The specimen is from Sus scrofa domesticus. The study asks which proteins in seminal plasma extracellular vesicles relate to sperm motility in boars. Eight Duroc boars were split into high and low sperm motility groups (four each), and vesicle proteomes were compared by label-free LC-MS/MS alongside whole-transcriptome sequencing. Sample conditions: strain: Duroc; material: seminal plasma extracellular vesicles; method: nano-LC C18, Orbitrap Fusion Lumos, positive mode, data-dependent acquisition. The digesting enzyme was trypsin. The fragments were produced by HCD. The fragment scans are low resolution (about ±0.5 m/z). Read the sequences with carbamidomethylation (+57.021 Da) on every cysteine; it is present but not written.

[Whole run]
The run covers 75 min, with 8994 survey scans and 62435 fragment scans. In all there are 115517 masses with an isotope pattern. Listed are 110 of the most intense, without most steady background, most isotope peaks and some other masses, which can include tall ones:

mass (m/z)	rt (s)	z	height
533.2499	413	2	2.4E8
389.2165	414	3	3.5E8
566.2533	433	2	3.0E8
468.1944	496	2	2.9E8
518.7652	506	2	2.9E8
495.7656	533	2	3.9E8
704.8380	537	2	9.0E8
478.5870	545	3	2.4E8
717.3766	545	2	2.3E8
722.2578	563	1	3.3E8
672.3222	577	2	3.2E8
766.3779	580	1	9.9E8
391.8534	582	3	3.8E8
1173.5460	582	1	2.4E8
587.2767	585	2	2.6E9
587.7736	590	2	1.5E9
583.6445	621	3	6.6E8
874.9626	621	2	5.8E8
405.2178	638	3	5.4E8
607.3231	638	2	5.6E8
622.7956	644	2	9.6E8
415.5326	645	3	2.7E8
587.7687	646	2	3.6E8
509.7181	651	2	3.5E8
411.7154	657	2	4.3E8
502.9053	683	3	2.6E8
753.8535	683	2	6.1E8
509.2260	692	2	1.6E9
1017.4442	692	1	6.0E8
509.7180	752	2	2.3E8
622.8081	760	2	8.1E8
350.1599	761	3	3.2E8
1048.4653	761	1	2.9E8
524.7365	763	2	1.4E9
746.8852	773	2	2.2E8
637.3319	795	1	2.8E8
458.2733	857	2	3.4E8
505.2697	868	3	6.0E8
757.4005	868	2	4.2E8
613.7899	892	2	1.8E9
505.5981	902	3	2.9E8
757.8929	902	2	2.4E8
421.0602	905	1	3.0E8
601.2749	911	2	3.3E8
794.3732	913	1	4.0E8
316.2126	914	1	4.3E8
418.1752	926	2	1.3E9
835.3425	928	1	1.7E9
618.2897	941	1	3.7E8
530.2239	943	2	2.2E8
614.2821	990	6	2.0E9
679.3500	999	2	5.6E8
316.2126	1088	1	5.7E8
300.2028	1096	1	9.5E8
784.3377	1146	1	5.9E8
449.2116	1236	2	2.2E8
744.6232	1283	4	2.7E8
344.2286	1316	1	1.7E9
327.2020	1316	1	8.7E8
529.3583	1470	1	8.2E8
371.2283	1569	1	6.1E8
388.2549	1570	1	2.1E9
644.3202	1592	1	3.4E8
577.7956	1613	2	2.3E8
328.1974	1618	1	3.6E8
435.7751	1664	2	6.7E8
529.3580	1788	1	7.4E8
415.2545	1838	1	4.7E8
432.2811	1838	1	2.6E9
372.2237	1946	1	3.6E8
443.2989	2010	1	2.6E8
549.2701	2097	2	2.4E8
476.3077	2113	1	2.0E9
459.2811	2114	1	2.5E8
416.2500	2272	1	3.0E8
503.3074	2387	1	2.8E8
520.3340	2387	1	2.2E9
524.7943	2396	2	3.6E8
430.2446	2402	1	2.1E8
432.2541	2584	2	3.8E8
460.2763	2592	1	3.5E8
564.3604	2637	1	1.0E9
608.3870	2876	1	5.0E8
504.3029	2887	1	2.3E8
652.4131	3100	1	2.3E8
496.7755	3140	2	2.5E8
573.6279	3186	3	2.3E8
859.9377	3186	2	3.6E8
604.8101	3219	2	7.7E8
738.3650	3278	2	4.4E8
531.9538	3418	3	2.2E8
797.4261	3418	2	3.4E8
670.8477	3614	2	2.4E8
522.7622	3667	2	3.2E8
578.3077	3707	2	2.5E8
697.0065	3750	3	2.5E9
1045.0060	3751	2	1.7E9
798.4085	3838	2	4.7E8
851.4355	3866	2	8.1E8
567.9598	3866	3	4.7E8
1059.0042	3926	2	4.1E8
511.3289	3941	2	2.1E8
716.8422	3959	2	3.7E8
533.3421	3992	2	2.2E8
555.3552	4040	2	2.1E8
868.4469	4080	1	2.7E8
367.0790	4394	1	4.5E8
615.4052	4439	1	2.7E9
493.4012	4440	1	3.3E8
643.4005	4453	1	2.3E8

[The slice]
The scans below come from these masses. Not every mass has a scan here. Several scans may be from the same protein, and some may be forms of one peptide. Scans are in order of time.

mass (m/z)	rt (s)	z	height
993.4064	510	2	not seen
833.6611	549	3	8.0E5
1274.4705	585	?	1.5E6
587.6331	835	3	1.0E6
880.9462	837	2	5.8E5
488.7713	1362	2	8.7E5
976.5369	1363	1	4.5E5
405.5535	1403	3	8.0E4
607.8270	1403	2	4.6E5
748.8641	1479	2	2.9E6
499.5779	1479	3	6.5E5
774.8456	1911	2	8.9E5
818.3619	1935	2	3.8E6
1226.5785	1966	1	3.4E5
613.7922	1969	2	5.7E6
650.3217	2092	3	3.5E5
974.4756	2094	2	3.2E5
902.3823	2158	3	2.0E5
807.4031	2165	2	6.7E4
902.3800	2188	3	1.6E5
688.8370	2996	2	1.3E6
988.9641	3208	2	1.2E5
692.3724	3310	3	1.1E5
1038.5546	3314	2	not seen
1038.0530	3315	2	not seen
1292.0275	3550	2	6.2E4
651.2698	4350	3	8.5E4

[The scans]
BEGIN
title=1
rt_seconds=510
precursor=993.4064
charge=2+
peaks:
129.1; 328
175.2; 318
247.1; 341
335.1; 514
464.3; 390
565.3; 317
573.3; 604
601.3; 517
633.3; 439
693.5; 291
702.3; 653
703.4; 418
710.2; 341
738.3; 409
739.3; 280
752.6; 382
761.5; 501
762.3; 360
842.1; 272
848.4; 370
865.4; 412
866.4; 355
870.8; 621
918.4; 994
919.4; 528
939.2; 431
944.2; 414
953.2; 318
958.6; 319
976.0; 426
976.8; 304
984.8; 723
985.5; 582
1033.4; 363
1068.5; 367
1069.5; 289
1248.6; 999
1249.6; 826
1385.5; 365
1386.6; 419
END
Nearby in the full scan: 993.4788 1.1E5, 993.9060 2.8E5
Plausible peptides: {"FVGCHHSQDSEHTECR": "very strong, 99%"}
Source protein: LY6/PLAUR domain containing 6B (A0A8D0UVY2)
Ions assigned:
175.2  y1+
247.1  b2+
335.1  y2+
464.3  b4+ or y3+
565.3  y4+
573.3  a5+
601.3  b5+
693.5  y11++
702.3  y5+
738.3  b6+
842.1  y13++
918.4  y7+
919.4  y7+ M+1
1033.4  y8+
1068.5  b9+
1069.5  b9+ M+1
1248.6  y10+
1249.6  y10+ M+1
1385.5  y11+

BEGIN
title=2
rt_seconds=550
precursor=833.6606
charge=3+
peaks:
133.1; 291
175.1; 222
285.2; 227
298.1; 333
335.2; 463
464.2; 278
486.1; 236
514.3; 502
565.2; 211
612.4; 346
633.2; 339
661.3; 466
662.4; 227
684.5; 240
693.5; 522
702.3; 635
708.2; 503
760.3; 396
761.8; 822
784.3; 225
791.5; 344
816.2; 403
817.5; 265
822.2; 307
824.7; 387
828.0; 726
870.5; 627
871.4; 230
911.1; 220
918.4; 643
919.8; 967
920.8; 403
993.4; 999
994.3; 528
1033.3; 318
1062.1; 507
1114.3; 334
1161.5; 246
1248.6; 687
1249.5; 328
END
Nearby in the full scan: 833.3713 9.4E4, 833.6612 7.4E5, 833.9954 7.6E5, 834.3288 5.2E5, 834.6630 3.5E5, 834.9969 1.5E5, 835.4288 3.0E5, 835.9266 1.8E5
Relative to scan 1, this peptide measures about 513.16 Da heavier. The peaks in common include scan 1's y1+, y2+, y4+, y5+, y7+, y8+, y10+ and y11++. Moved by the same mass: scan 1's b2+ to 760.3 (b6+ here), b5+ to 1114.3 (b9+ here).
Plausible peptides: {"SECHFVGCHHSQDSEHTECR": "very strong, 99%"}
Source protein: LY6/PLAUR domain containing 6B (A0A8D0UVY2)
Ions assigned:
175.1  y1+
335.2  y2+
464.2  y3+
486.1  a4+
514.3  b4+
565.2  y4+
661.3  b5+
662.4  b5+ M+1
684.5  y11-H2O++
693.5  y11++
702.3  y5+
760.3  b6+
761.8  y12++
791.5  b13++
817.5  b7+
828.0  precursor-H2O+++
870.5  y14++
911.1  y15-H2O++
918.4  y7+
919.8  y15++
993.4  y16++
1033.3  y8+
1062.1  y17++
1114.3  b9+
1161.5  y9+
1248.6  y10+
1249.5  y10+ M+1

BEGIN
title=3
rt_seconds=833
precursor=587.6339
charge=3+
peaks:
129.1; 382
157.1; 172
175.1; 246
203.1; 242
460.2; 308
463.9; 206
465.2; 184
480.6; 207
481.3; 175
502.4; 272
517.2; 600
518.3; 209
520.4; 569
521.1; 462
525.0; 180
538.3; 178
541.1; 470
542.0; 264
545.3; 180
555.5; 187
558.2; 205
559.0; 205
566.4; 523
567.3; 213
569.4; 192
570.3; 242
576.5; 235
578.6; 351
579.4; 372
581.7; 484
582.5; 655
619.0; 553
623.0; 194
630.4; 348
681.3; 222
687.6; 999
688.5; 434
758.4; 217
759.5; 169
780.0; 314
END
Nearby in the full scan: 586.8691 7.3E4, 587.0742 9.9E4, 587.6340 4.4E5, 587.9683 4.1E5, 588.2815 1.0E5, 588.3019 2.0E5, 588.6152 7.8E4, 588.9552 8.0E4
Plausible peptides: {"SDGQHRPGPAQLGPTSR": "very strong, 99%"}
Source protein: Claudin 23 (CLDN23, A0A4X1TR86)
Ions assigned:
157.1  y1-H2O+
175.1  y1+
203.1  b2+
460.2  y4+
463.9  y9++
502.4  b10++
517.2  y5+
518.3  y5+ M+1
520.4  y15+++
541.1  y11++
566.4  b11++
581.7  precursor-H2O+++
619.0  y12++
623.0  b12++
630.4  y6+
681.3  b6+
687.6  y13++
758.4  y7+
780.0  y15++

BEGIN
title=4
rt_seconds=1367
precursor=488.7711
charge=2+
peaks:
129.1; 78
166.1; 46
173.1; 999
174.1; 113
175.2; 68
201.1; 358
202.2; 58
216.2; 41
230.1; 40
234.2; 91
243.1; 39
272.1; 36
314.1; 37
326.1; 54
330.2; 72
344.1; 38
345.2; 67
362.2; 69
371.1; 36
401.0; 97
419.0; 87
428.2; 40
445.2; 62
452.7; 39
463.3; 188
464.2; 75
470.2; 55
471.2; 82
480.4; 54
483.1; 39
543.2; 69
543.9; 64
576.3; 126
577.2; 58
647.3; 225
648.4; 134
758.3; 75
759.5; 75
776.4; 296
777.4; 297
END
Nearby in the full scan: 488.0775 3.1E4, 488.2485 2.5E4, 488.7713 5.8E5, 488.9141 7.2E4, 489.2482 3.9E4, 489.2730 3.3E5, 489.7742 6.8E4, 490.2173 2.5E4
Plausible peptides: {"SLEALTQSK": "very strong, 99%"}
Source protein: WAP domain-containing protein (WFDC10AL, A0A8D0J2P9)
Ions assigned:
129.1  y1-H2O+
173.1  a2+
201.1  b2+
216.2  y2-H2O+
234.2  y2+
330.2  b3+
344.1  y3-H2O+
345.2  y3-NH3+
362.2  y3+
463.3  y4+
464.2  y4+ M+1
576.3  y5+
577.2  y5+ M+1
647.3  y6+
776.4  y7+

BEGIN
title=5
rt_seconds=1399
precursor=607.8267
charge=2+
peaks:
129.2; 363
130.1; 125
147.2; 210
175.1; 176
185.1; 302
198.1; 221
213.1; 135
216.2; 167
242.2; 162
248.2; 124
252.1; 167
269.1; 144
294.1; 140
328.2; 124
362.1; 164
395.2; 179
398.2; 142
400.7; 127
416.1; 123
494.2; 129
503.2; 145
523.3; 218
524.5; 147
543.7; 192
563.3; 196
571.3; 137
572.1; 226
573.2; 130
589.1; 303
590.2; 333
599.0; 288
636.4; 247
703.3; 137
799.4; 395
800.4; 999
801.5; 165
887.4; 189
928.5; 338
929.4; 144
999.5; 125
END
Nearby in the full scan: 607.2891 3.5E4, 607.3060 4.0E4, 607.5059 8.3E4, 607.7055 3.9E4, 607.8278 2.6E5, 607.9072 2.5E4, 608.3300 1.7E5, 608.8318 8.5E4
Plausible peptides: {"AGSAEYIKTFK": "very strong, 99%"}
Source protein: Milk fat globule EGF and factor V/VIII domain containing (A0A8D1FV82)
Ions assigned:
129.2  b2+ or y1-H2O+
147.2  y1+
198.1  b3-H2O+
216.2  b3+
269.1  b4-H2O+
294.1  y2+
395.2  y3+
398.2  b5-H2O+
416.1  b5+
523.3  y4+
543.7  y9++
599.0  precursor-H2O++
636.4  y5+
799.4  y6+
928.5  y7+
929.4  y7+ M+1
999.5  y8+

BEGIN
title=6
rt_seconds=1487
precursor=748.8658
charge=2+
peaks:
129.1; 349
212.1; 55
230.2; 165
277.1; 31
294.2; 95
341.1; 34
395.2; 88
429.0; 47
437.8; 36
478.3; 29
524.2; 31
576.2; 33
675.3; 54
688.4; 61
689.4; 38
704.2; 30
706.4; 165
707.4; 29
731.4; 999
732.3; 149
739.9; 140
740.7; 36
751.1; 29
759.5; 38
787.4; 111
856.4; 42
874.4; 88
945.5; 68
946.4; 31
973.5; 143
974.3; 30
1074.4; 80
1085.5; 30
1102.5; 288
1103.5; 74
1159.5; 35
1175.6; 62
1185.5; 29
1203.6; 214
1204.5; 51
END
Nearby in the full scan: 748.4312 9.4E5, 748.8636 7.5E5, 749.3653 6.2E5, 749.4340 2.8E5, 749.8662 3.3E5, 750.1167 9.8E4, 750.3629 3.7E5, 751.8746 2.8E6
Plausible peptides: {"NRECQVSVETKF": "strong, 95%"}
Source protein: STAS domain-containing protein (A0A8D0P604)
Ions assigned:
277.1  y2-NH3+
294.2  y2+
395.2  y3+
437.8  b7++
524.2  y4+
688.4  b5+
739.9  precursor-H2O++
759.5  a6+
787.4  b6+
856.4  b7-H2O+
874.4  b7+
945.5  a8+
973.5  b8+
974.3  b8+ M+1
1074.4  a9+
1085.5  b9-NH3+
1102.5  b9+
1103.5  b9+ M+1
1175.6  a10+
1185.5  b10-H2O+
1203.6  b10+
1204.5  b10+ M+1

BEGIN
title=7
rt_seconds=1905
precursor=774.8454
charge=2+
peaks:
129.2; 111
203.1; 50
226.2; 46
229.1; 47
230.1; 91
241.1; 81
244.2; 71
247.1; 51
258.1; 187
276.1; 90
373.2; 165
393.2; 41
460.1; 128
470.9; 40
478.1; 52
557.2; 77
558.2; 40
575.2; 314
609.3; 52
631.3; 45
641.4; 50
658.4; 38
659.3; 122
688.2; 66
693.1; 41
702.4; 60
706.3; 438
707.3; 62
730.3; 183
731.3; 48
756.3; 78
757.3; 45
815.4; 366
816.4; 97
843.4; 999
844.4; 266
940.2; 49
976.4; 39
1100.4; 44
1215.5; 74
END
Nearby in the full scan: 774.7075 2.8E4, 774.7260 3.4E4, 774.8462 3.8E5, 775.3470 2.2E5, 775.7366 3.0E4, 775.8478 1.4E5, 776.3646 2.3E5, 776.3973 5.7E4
Plausible peptides: {"TRPCGSALPCDSDL": "very strong, 99%"}
Source protein: Claudin 23 (CLDN23, A0A4X1TR86)
Ions assigned:
229.1  y2-H2O+
230.1  a2+
241.1  b2-NH3+
247.1  y2+
258.1  b2+
470.9  b9++
609.3  y5+
631.3  a6+
641.4  b6-H2O+
659.3  b6+
688.2  y6-H2O+
702.4  a7+
706.3  y6+
707.3  y6+ M+1
730.3  b7+
731.3  b7+ M+1
815.4  a8+
843.4  b8+
844.4  b8+ M+1
1100.4  b10+
1215.5  b11+

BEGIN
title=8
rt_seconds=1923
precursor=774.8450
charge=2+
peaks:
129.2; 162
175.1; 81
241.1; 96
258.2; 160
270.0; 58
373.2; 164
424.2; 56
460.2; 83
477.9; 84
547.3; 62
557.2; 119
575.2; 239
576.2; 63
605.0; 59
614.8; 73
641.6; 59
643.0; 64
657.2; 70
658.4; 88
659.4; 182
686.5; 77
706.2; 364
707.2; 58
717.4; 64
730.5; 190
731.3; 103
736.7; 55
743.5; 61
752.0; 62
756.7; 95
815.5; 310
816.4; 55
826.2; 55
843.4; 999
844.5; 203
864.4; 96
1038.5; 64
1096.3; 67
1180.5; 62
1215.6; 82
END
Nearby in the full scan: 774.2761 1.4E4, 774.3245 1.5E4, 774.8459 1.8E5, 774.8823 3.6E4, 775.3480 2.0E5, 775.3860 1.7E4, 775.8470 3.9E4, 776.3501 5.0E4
The same precursor as scan 7 and at about the same time. The peaks in common include scan 7's b2+, b6+, b7+, b8+, b11+ and y6+.
Plausible peptides: {"TRPCGSALPCDSDL": "strong, 90%"}
Source protein: Claudin 23 (CLDN23, A0A4X1TR86)
Ions assigned:
241.1  b2-NH3+
258.2  b2+
659.4  b6+
706.2  y6+
707.2  y6+ M+1
730.5  b7+
731.3  b7+ M+1
815.5  a8+
843.4  b8+
844.5  b8+ M+1
1215.6  b11+

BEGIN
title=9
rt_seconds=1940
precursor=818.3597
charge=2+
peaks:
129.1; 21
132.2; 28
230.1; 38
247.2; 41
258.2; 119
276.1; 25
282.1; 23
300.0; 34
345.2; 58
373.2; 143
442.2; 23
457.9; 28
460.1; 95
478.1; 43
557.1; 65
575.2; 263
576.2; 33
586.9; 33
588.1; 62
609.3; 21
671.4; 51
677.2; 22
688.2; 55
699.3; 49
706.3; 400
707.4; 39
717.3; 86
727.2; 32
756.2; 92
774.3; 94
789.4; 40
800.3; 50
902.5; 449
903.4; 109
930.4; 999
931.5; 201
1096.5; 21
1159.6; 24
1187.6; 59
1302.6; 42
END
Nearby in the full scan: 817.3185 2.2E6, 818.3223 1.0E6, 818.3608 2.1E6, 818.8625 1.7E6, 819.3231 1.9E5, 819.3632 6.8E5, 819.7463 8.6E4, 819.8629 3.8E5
Compared with scan 7, this peptide measures about 87.03 Da heavier. The peaks in common include scan 7's y2+, y5+ and y6+. Moved by the same mass: scan 7's b2+ to 345.2 (b3+ here), b8+ to 930.4 (b9+ here), b10+ to 1187.6 (b11+ here), b11+ to 1302.6 (b12+ here).
Plausible peptides: {"STRPCGSALPCDSDL": "very strong, 99%"}
Source protein: Claudin 23 (CLDN23, A0A4X1TR86)
Ions assigned:
132.2  y1+
230.1  y2-NH3+
247.2  y2+
345.2  b3+
442.2  b4+
609.3  y5+
688.2  y6-H2O+
706.3  y6+
707.4  y6+ M+1
789.4  a8+
800.3  b8-NH3+
902.5  a9+
930.4  b9+
931.5  b9+ M+1
1159.6  a11+
1187.6  b11+
1302.6  b12+

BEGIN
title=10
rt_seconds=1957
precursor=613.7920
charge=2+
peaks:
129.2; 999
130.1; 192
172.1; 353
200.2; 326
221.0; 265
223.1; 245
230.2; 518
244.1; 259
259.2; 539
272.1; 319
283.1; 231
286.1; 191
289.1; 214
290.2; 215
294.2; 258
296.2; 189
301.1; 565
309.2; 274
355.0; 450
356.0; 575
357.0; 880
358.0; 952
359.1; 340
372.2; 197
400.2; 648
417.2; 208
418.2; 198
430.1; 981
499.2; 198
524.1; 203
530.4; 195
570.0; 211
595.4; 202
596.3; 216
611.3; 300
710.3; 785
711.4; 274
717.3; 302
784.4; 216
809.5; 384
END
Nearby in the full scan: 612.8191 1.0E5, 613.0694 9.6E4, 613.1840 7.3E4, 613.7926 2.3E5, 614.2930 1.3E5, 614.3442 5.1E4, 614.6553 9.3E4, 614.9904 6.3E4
Plausible peptides: {"ECQVSVETKF": "very strong, 99%"}
Source protein: STAS domain-containing protein (A0A8D0P604)
Ions assigned:
272.1  b2-H2O+
290.2  b2+
294.2  y2+
356.0  y6++
400.2  b3-H2O+
499.2  b4-H2O+
524.1  y4+
710.3  y6+
711.4  y6+ M+1
809.5  y7+

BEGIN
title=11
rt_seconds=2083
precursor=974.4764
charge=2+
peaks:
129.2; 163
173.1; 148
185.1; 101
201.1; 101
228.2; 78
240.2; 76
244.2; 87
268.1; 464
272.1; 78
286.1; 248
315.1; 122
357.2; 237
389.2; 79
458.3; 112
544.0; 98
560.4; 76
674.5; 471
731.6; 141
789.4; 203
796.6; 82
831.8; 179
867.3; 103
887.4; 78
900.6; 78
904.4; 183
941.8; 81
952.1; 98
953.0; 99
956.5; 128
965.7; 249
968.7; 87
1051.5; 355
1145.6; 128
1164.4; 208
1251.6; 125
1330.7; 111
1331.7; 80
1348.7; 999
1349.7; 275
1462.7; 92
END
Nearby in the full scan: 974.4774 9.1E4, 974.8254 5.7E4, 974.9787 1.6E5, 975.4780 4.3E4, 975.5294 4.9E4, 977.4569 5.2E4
Plausible peptides: {"ATLAENPSLFDDREGKGQ": "very strong, 99%"}
Source protein: Proline rich 15 like (PRR15L, A0A8D0JLX6)
Ions assigned:
173.1  b2+
268.1  b3-H2O+
286.1  b3+
357.2  b4+
389.2  y4+
458.3  a5+
674.5  y6+
789.4  y7+
796.6  y14++
831.8  y15++
887.4  y8-NH3+
904.4  y8+
965.7  precursor-H2O++
1051.5  y9+
1251.6  y11+
1330.7  y12-H2O+
1331.7  y12-H2O+ M+1
1348.7  y12+
1349.7  y12+ M+1
1462.7  y13+

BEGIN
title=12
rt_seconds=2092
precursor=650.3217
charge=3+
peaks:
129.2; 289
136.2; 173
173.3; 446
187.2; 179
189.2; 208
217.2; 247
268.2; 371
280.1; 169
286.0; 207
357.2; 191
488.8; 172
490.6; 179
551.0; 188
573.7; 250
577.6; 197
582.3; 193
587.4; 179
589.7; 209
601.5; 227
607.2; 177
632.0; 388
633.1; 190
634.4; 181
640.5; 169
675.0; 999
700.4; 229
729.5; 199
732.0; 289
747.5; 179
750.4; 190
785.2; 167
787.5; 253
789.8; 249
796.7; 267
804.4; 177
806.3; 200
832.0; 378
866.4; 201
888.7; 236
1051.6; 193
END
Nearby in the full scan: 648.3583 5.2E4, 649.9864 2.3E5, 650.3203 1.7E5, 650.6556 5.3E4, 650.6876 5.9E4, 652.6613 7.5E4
Plausible peptides: {"ATLAENPSLFDDREGKGQ via the M+1 peak": "strong, 90%"}
Source protein: Proline rich 15 like (PRR15L, A0A8D0JLX6)
Ions assigned:
129.2  y1-H2O+
173.3  b2+
187.2  y2-NH3+
268.2  b3-H2O+
357.2  b4+
601.5  b17+++
675.0  y12++
732.0  y13++
787.5  y14-H2O++
796.7  y14++
832.0  y15++
888.7  y16++
1051.6  y9+

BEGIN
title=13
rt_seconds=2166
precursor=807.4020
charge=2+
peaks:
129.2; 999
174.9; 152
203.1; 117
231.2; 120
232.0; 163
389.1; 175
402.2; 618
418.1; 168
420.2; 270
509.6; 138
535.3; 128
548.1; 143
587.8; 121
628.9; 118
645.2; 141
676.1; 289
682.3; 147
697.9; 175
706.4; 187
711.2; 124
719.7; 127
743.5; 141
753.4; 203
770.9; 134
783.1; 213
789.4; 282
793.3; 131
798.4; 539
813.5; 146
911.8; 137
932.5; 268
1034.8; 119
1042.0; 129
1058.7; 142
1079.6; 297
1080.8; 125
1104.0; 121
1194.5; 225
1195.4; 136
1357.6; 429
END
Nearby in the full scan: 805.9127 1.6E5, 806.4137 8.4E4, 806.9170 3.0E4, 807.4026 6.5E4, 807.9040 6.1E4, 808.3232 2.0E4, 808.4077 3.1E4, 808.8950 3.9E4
Plausible peptides: {"GAKYDFTVNTN(deam)GGLR": "strong, 95%"}
Source protein: STAS domain-containing protein (A0A8D0P604)
Ions assigned:
129.2  b2+
174.9  y1+
402.2  y4+
420.2  b4+
535.3  b5+
682.3  b6+
743.5  y13++
798.4  precursor-H2O++
932.5  y9+
1079.6  y10+
1194.5  y11+ or b11-H2O+
1357.6  y12+

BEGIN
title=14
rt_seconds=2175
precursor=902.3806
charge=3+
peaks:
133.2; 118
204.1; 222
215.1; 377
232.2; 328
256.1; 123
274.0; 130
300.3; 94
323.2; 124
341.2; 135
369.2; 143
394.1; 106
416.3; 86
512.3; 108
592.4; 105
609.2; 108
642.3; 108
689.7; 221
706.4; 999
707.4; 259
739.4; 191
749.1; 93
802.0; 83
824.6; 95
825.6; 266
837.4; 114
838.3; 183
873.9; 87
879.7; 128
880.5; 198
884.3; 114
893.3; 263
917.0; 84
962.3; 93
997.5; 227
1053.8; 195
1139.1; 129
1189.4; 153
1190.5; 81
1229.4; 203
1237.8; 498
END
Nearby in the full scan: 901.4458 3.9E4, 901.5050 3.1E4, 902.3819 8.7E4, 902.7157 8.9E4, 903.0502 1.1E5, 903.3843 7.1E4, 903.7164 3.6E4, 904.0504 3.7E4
Plausible peptides: {"ACPTGLLCCSASCGNVCMPPKGHGN": "strong, 90%"}
Source protein: WAP domain-containing protein (WFDC10AL, A0A8D0J2P9)
Ions assigned:
133.2  y1+
204.1  a2+
232.2  b2+
512.3  y5+
592.4  y6-NH3+
609.2  y6+
706.4  y7+
707.4  y7+ M+1
739.4  b14-H2O++
825.6  y23+++
917.0  y17++
997.5  y9+
1053.8  y19++
1189.4  y22++
1237.8  y23++

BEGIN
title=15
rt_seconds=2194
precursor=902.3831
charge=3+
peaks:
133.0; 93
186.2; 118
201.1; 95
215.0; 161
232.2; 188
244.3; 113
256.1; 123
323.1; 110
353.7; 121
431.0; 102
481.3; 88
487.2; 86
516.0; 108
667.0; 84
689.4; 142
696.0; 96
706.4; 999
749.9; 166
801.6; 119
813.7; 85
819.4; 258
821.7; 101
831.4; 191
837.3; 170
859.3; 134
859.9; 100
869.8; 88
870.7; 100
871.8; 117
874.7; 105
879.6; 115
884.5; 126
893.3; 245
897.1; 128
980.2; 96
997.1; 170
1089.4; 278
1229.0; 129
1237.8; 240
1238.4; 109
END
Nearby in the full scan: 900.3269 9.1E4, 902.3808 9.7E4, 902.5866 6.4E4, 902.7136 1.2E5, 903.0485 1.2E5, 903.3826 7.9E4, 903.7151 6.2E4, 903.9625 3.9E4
The same precursor as scan 14 and at about the same time. The peaks in common include scan 14's b2+, y1+, y7+ and y23++.
Plausible peptides: {"ACPTGLLCCSASCGNVCMPPKGHGN": "strong, 90%"}
Source protein: WAP domain-containing protein (WFDC10AL, A0A8D0J2P9)
Ions assigned:
133.0  y1+
232.2  b2+
244.3  b5++
353.7  y7++
487.2  b5+
706.4  y7+
819.4  y8-H2O+
837.3  y8+
997.1  y18++
1237.8  y23++

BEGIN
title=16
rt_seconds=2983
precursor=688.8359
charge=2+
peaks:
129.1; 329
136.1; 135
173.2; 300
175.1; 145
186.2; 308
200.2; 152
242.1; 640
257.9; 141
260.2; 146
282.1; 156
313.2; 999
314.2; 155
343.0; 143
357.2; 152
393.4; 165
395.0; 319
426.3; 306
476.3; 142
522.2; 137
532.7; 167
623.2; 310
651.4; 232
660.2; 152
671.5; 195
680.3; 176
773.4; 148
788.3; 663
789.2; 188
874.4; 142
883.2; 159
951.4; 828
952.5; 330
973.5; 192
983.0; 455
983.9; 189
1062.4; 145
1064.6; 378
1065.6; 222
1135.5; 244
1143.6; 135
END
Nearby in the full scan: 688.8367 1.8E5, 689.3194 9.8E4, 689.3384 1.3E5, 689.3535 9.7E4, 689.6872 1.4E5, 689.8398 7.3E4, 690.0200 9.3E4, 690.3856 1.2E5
Plausible peptides: {"(ac)-AQALYHEEFAR": "very strong, 99%"}
Source protein: Scinderin (A0A8D0MT68)
Ions assigned:
136.1  imm(Y)
175.1  y1+
242.1  b2+
313.2  b3+
393.4  y3+
395.0  y6++
426.3  b4+
476.3  y7++
522.2  y4+
532.7  y8++
651.4  y5+
788.3  y6+
789.2  y6+ M+1
951.4  y7+
952.5  y7+ M+1
1064.6  y8+
1065.6  y8+ M+1
1135.5  y9+

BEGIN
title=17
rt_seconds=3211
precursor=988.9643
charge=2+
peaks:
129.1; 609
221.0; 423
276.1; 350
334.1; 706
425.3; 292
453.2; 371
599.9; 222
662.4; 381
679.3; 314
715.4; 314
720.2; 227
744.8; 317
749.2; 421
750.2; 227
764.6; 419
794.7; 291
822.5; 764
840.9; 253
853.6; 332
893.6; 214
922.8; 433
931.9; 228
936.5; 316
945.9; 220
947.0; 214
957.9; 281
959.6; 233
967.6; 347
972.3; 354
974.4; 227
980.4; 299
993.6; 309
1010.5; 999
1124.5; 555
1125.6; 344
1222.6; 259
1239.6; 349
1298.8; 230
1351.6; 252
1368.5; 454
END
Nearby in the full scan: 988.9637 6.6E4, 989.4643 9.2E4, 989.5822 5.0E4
Plausible peptides: {"YGLFKEDNPYARFENN": "very strong, 98%"}
Source protein: PTTG1 interacting protein (PTTG1IP, A0A287ATT9)
Ions assigned:
221.0  b2+
334.1  b3+
679.3  y5+
720.2  b6-H2O+
749.2  y12++
822.5  y13++
853.6  b7+
967.6  b8+
1010.5  y8+
1124.5  y9+
1125.6  y9+ M+1
1222.6  y10-NH3+
1239.6  y10+
1298.8  b11+
1351.6  y11-NH3+
1368.5  y11+

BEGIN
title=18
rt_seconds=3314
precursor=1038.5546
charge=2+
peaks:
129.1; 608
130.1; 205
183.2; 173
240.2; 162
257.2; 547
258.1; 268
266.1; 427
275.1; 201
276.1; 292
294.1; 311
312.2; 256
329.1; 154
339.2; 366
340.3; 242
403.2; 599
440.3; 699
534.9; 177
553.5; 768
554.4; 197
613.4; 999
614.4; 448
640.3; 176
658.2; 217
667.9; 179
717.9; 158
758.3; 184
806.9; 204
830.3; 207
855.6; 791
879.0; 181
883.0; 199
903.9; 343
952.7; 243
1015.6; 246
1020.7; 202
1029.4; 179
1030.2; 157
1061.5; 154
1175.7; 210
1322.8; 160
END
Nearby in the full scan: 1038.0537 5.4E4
Plausible peptides: {"SSHKISNFLFTAEPIKQQ via the M+1 peak": "moderate, 75%", "SSHKISN(deam)FLFTAEPIKQQ": "very weak, 15%"}
Deamidation and a 13C precursor both add about 1 Da.
Source protein: WAP domain-containing protein (WFDC10AL, A0A8D0J2P9)
Ions assigned (top candidate):
129.1  y1-H2O+
257.2  y2-H2O+
275.1  y2+
294.1  b3-H2O+
312.2  b3+
403.2  y3+
440.3  b4+
553.5  b5+
554.4  b5+ M+1
613.4  y5+
614.4  y5+ M+1
640.3  b6+
883.0  y15++
1029.4  precursor-H2O++
1061.5  y9+

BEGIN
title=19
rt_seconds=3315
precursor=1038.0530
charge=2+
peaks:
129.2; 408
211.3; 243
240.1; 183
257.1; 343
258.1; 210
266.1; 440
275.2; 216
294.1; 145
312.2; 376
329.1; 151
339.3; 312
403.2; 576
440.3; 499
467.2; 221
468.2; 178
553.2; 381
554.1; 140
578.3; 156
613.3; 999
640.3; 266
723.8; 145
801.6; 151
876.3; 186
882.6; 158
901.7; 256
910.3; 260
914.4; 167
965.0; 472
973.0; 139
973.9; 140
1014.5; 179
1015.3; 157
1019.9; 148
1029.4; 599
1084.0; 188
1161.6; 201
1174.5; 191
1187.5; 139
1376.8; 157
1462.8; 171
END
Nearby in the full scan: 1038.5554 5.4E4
Plausible peptides: {"SSHKISNFLFTAEPIKQQ": "very strong, 99%"}
Source protein: WAP domain-containing protein (WFDC10AL, A0A8D0J2P9)
Ions assigned:
129.2  y1-H2O+
257.1  y2-H2O+
275.2  y2+
294.1  b3-H2O+
312.2  b3+
403.2  y3+
440.3  b4+
553.2  b5+
554.1  b5+ M+1
613.3  y5+
640.3  b6+
882.6  y15++
901.7  b8+
914.4  y8+
965.0  b17++
1014.5  b9+
1029.4  precursor-H2O++
1161.6  b10+
1174.5  y10+
1462.8  b13+

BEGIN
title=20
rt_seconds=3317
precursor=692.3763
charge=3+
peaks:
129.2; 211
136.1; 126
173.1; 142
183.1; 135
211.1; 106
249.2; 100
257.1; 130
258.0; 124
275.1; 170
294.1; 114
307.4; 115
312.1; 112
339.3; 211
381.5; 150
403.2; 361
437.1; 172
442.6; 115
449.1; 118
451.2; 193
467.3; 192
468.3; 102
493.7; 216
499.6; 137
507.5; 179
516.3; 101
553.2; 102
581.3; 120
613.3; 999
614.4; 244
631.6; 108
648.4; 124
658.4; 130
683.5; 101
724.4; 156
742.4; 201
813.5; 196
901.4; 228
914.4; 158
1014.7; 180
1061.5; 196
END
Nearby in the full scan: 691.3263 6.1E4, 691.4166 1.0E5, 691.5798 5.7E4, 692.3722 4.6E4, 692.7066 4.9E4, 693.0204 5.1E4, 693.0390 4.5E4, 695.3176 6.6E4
The same neutral mass as scan 19, in a different charge state and at about the same time. The peaks in common include scan 19's b3+, b5+, b9+, y2+, y3+, y5+ and y8+.
Plausible peptides: {"SSHKISNFLFTAEPIKQQ": "strong, 90%"}
Source protein: WAP domain-containing protein (WFDC10AL, A0A8D0J2P9)
Ions assigned:
257.1  y2-H2O+
275.1  y2+
294.1  b3-H2O+
307.4  y5++
312.1  b3+
403.2  y3+
451.2  b8++
516.3  y4+
553.2  b5+
581.3  b10++
613.3  y5+
614.4  y5+ M+1
658.4  b12-H2O++
724.4  y6-H2O+
742.4  y6+
813.5  y7+
901.4  b8+ or b16++
914.4  y8+
1014.7  b9+
1061.5  y9+

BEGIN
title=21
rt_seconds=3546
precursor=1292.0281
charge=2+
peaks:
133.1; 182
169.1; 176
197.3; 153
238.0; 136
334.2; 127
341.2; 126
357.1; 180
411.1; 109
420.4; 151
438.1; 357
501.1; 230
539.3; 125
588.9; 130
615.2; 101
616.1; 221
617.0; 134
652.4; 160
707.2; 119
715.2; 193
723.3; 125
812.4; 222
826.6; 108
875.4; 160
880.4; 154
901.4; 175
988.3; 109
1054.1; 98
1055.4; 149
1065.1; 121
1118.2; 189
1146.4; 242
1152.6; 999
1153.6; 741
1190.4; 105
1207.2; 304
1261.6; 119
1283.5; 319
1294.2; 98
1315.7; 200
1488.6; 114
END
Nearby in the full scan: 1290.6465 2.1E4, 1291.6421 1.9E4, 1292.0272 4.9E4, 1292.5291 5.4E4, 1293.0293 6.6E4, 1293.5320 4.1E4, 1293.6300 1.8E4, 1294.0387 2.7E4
Plausible peptides: {"DFSPVCGSDMATYPNECTLCMK": "strong, 90%"}
Source protein: Serine protease inhibitor Kazal-type 1 (SPINK2, A0A4X1TSF7)
Ions assigned:
420.4  y3-H2O+
438.1  y3+
652.4  y5+
812.4  y6+
1055.4  y8+
1152.6  y9+
1153.6  y9+ M+1
1283.5  precursor-H2O++
1315.7  y10+

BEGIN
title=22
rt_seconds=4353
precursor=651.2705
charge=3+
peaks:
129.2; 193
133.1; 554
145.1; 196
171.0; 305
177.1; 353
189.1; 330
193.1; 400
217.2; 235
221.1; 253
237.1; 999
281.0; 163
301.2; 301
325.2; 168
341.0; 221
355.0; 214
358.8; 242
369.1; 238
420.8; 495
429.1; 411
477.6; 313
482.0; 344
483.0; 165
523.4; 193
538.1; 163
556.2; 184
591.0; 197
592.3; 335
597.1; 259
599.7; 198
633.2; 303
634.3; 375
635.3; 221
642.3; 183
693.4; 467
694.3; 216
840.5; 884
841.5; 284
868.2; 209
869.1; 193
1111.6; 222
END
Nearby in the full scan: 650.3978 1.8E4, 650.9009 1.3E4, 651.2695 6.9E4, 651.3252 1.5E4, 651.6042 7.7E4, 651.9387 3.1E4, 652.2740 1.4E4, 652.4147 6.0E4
Plausible peptides: unknown

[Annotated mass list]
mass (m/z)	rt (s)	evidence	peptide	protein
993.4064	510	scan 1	FVGCHHSQDSEHTECR	LY6/PLAUR domain containing 6B (A0A8D0UVY2)
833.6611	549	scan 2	SECHFVGCHHSQDSEHTECR	LY6/PLAUR domain containing 6B (A0A8D0UVY2)
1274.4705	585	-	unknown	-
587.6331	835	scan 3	SDGQHRPGPAQLGPTSR	CLDN23
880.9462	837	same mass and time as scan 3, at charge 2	SDGQHRPGPAQLGPTSR	CLDN23
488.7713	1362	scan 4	SLEALTQSK	WFDC10AL
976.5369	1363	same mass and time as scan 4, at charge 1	SLEALTQSK	WFDC10AL
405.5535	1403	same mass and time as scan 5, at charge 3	AGSAEYIKTFK	Milk fat globule EGF and factor V/VIII domain containing (A0A8D1FV82)
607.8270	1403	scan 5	AGSAEYIKTFK	Milk fat globule EGF and factor V/VIII domain containing (A0A8D1FV82)
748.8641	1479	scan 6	NRECQVSVETKF	STAS domain-containing protein (A0A8D0P604)
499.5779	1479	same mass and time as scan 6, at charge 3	NRECQVSVETKF	STAS domain-containing protein (A0A8D0P604)
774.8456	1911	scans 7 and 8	TRPCGSALPCDSDL	CLDN23
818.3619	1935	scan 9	STRPCGSALPCDSDL	CLDN23
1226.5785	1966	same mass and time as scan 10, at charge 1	ECQVSVETKF	STAS domain-containing protein (A0A8D0P604)
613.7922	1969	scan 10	ECQVSVETKF	STAS domain-containing protein (A0A8D0P604)
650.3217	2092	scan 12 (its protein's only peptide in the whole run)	ATLAENPSLFDDREGKGQ via the M+1 peak	PRR15L (rests on one peptide)
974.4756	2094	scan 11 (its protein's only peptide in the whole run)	ATLAENPSLFDDREGKGQ	PRR15L (rests on one peptide)
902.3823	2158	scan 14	ACPTGLLCCSASCGNVCMPPKGHGN	WFDC10AL
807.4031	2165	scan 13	GAKYDFTVNTN(deam)GGLR	STAS domain-containing protein (A0A8D0P604)
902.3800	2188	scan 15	ACPTGLLCCSASCGNVCMPPKGHGN	WFDC10AL
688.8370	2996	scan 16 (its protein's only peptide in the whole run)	(ac)-AQALYHEEFAR	Scinderin (A0A8D0MT68) (rests on one peptide)
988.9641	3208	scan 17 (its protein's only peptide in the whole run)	YGLFKEDNPYARFENN	PTTG1IP (rests on one peptide)
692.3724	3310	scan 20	SSHKISNFLFTAEPIKQQ	WFDC10AL
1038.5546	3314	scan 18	SSHKISNFLFTAEPIKQQ via the M+1 peak (uncertain)	WFDC10AL
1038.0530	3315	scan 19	SSHKISNFLFTAEPIKQQ	WFDC10AL
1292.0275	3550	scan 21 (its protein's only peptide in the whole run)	DFSPVCGSDMATYPNECTLCMK	SPINK2 (rests on one peptide)
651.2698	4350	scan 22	unknown	-

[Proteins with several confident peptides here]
- Scans 1 and 2: 2 peptides of LY6/PLAUR domain containing 6B (A0A8D0UVY2). These scans cover residues 119-138 of its 189 residues.
- Scans 3, 7, 8 and 9: 3 peptides of Claudin 23 (CLDN23, A0A4X1TR86). These scans cover residues 221-237 and 275-289 of its 289 residues.
- Scans 4, 14, 15, 18, 19 and 20: 3 peptides of WAP domain-containing protein (WFDC10AL, A0A8D0J2P9). These scans cover residues 30-38, 64-88 and 91-108 of its 108 residues.
- Scans 6, 10 and 13: 3 peptides of STAS domain-containing protein (A0A8D0P604). These scans cover residues 705-731 of its 731 residues.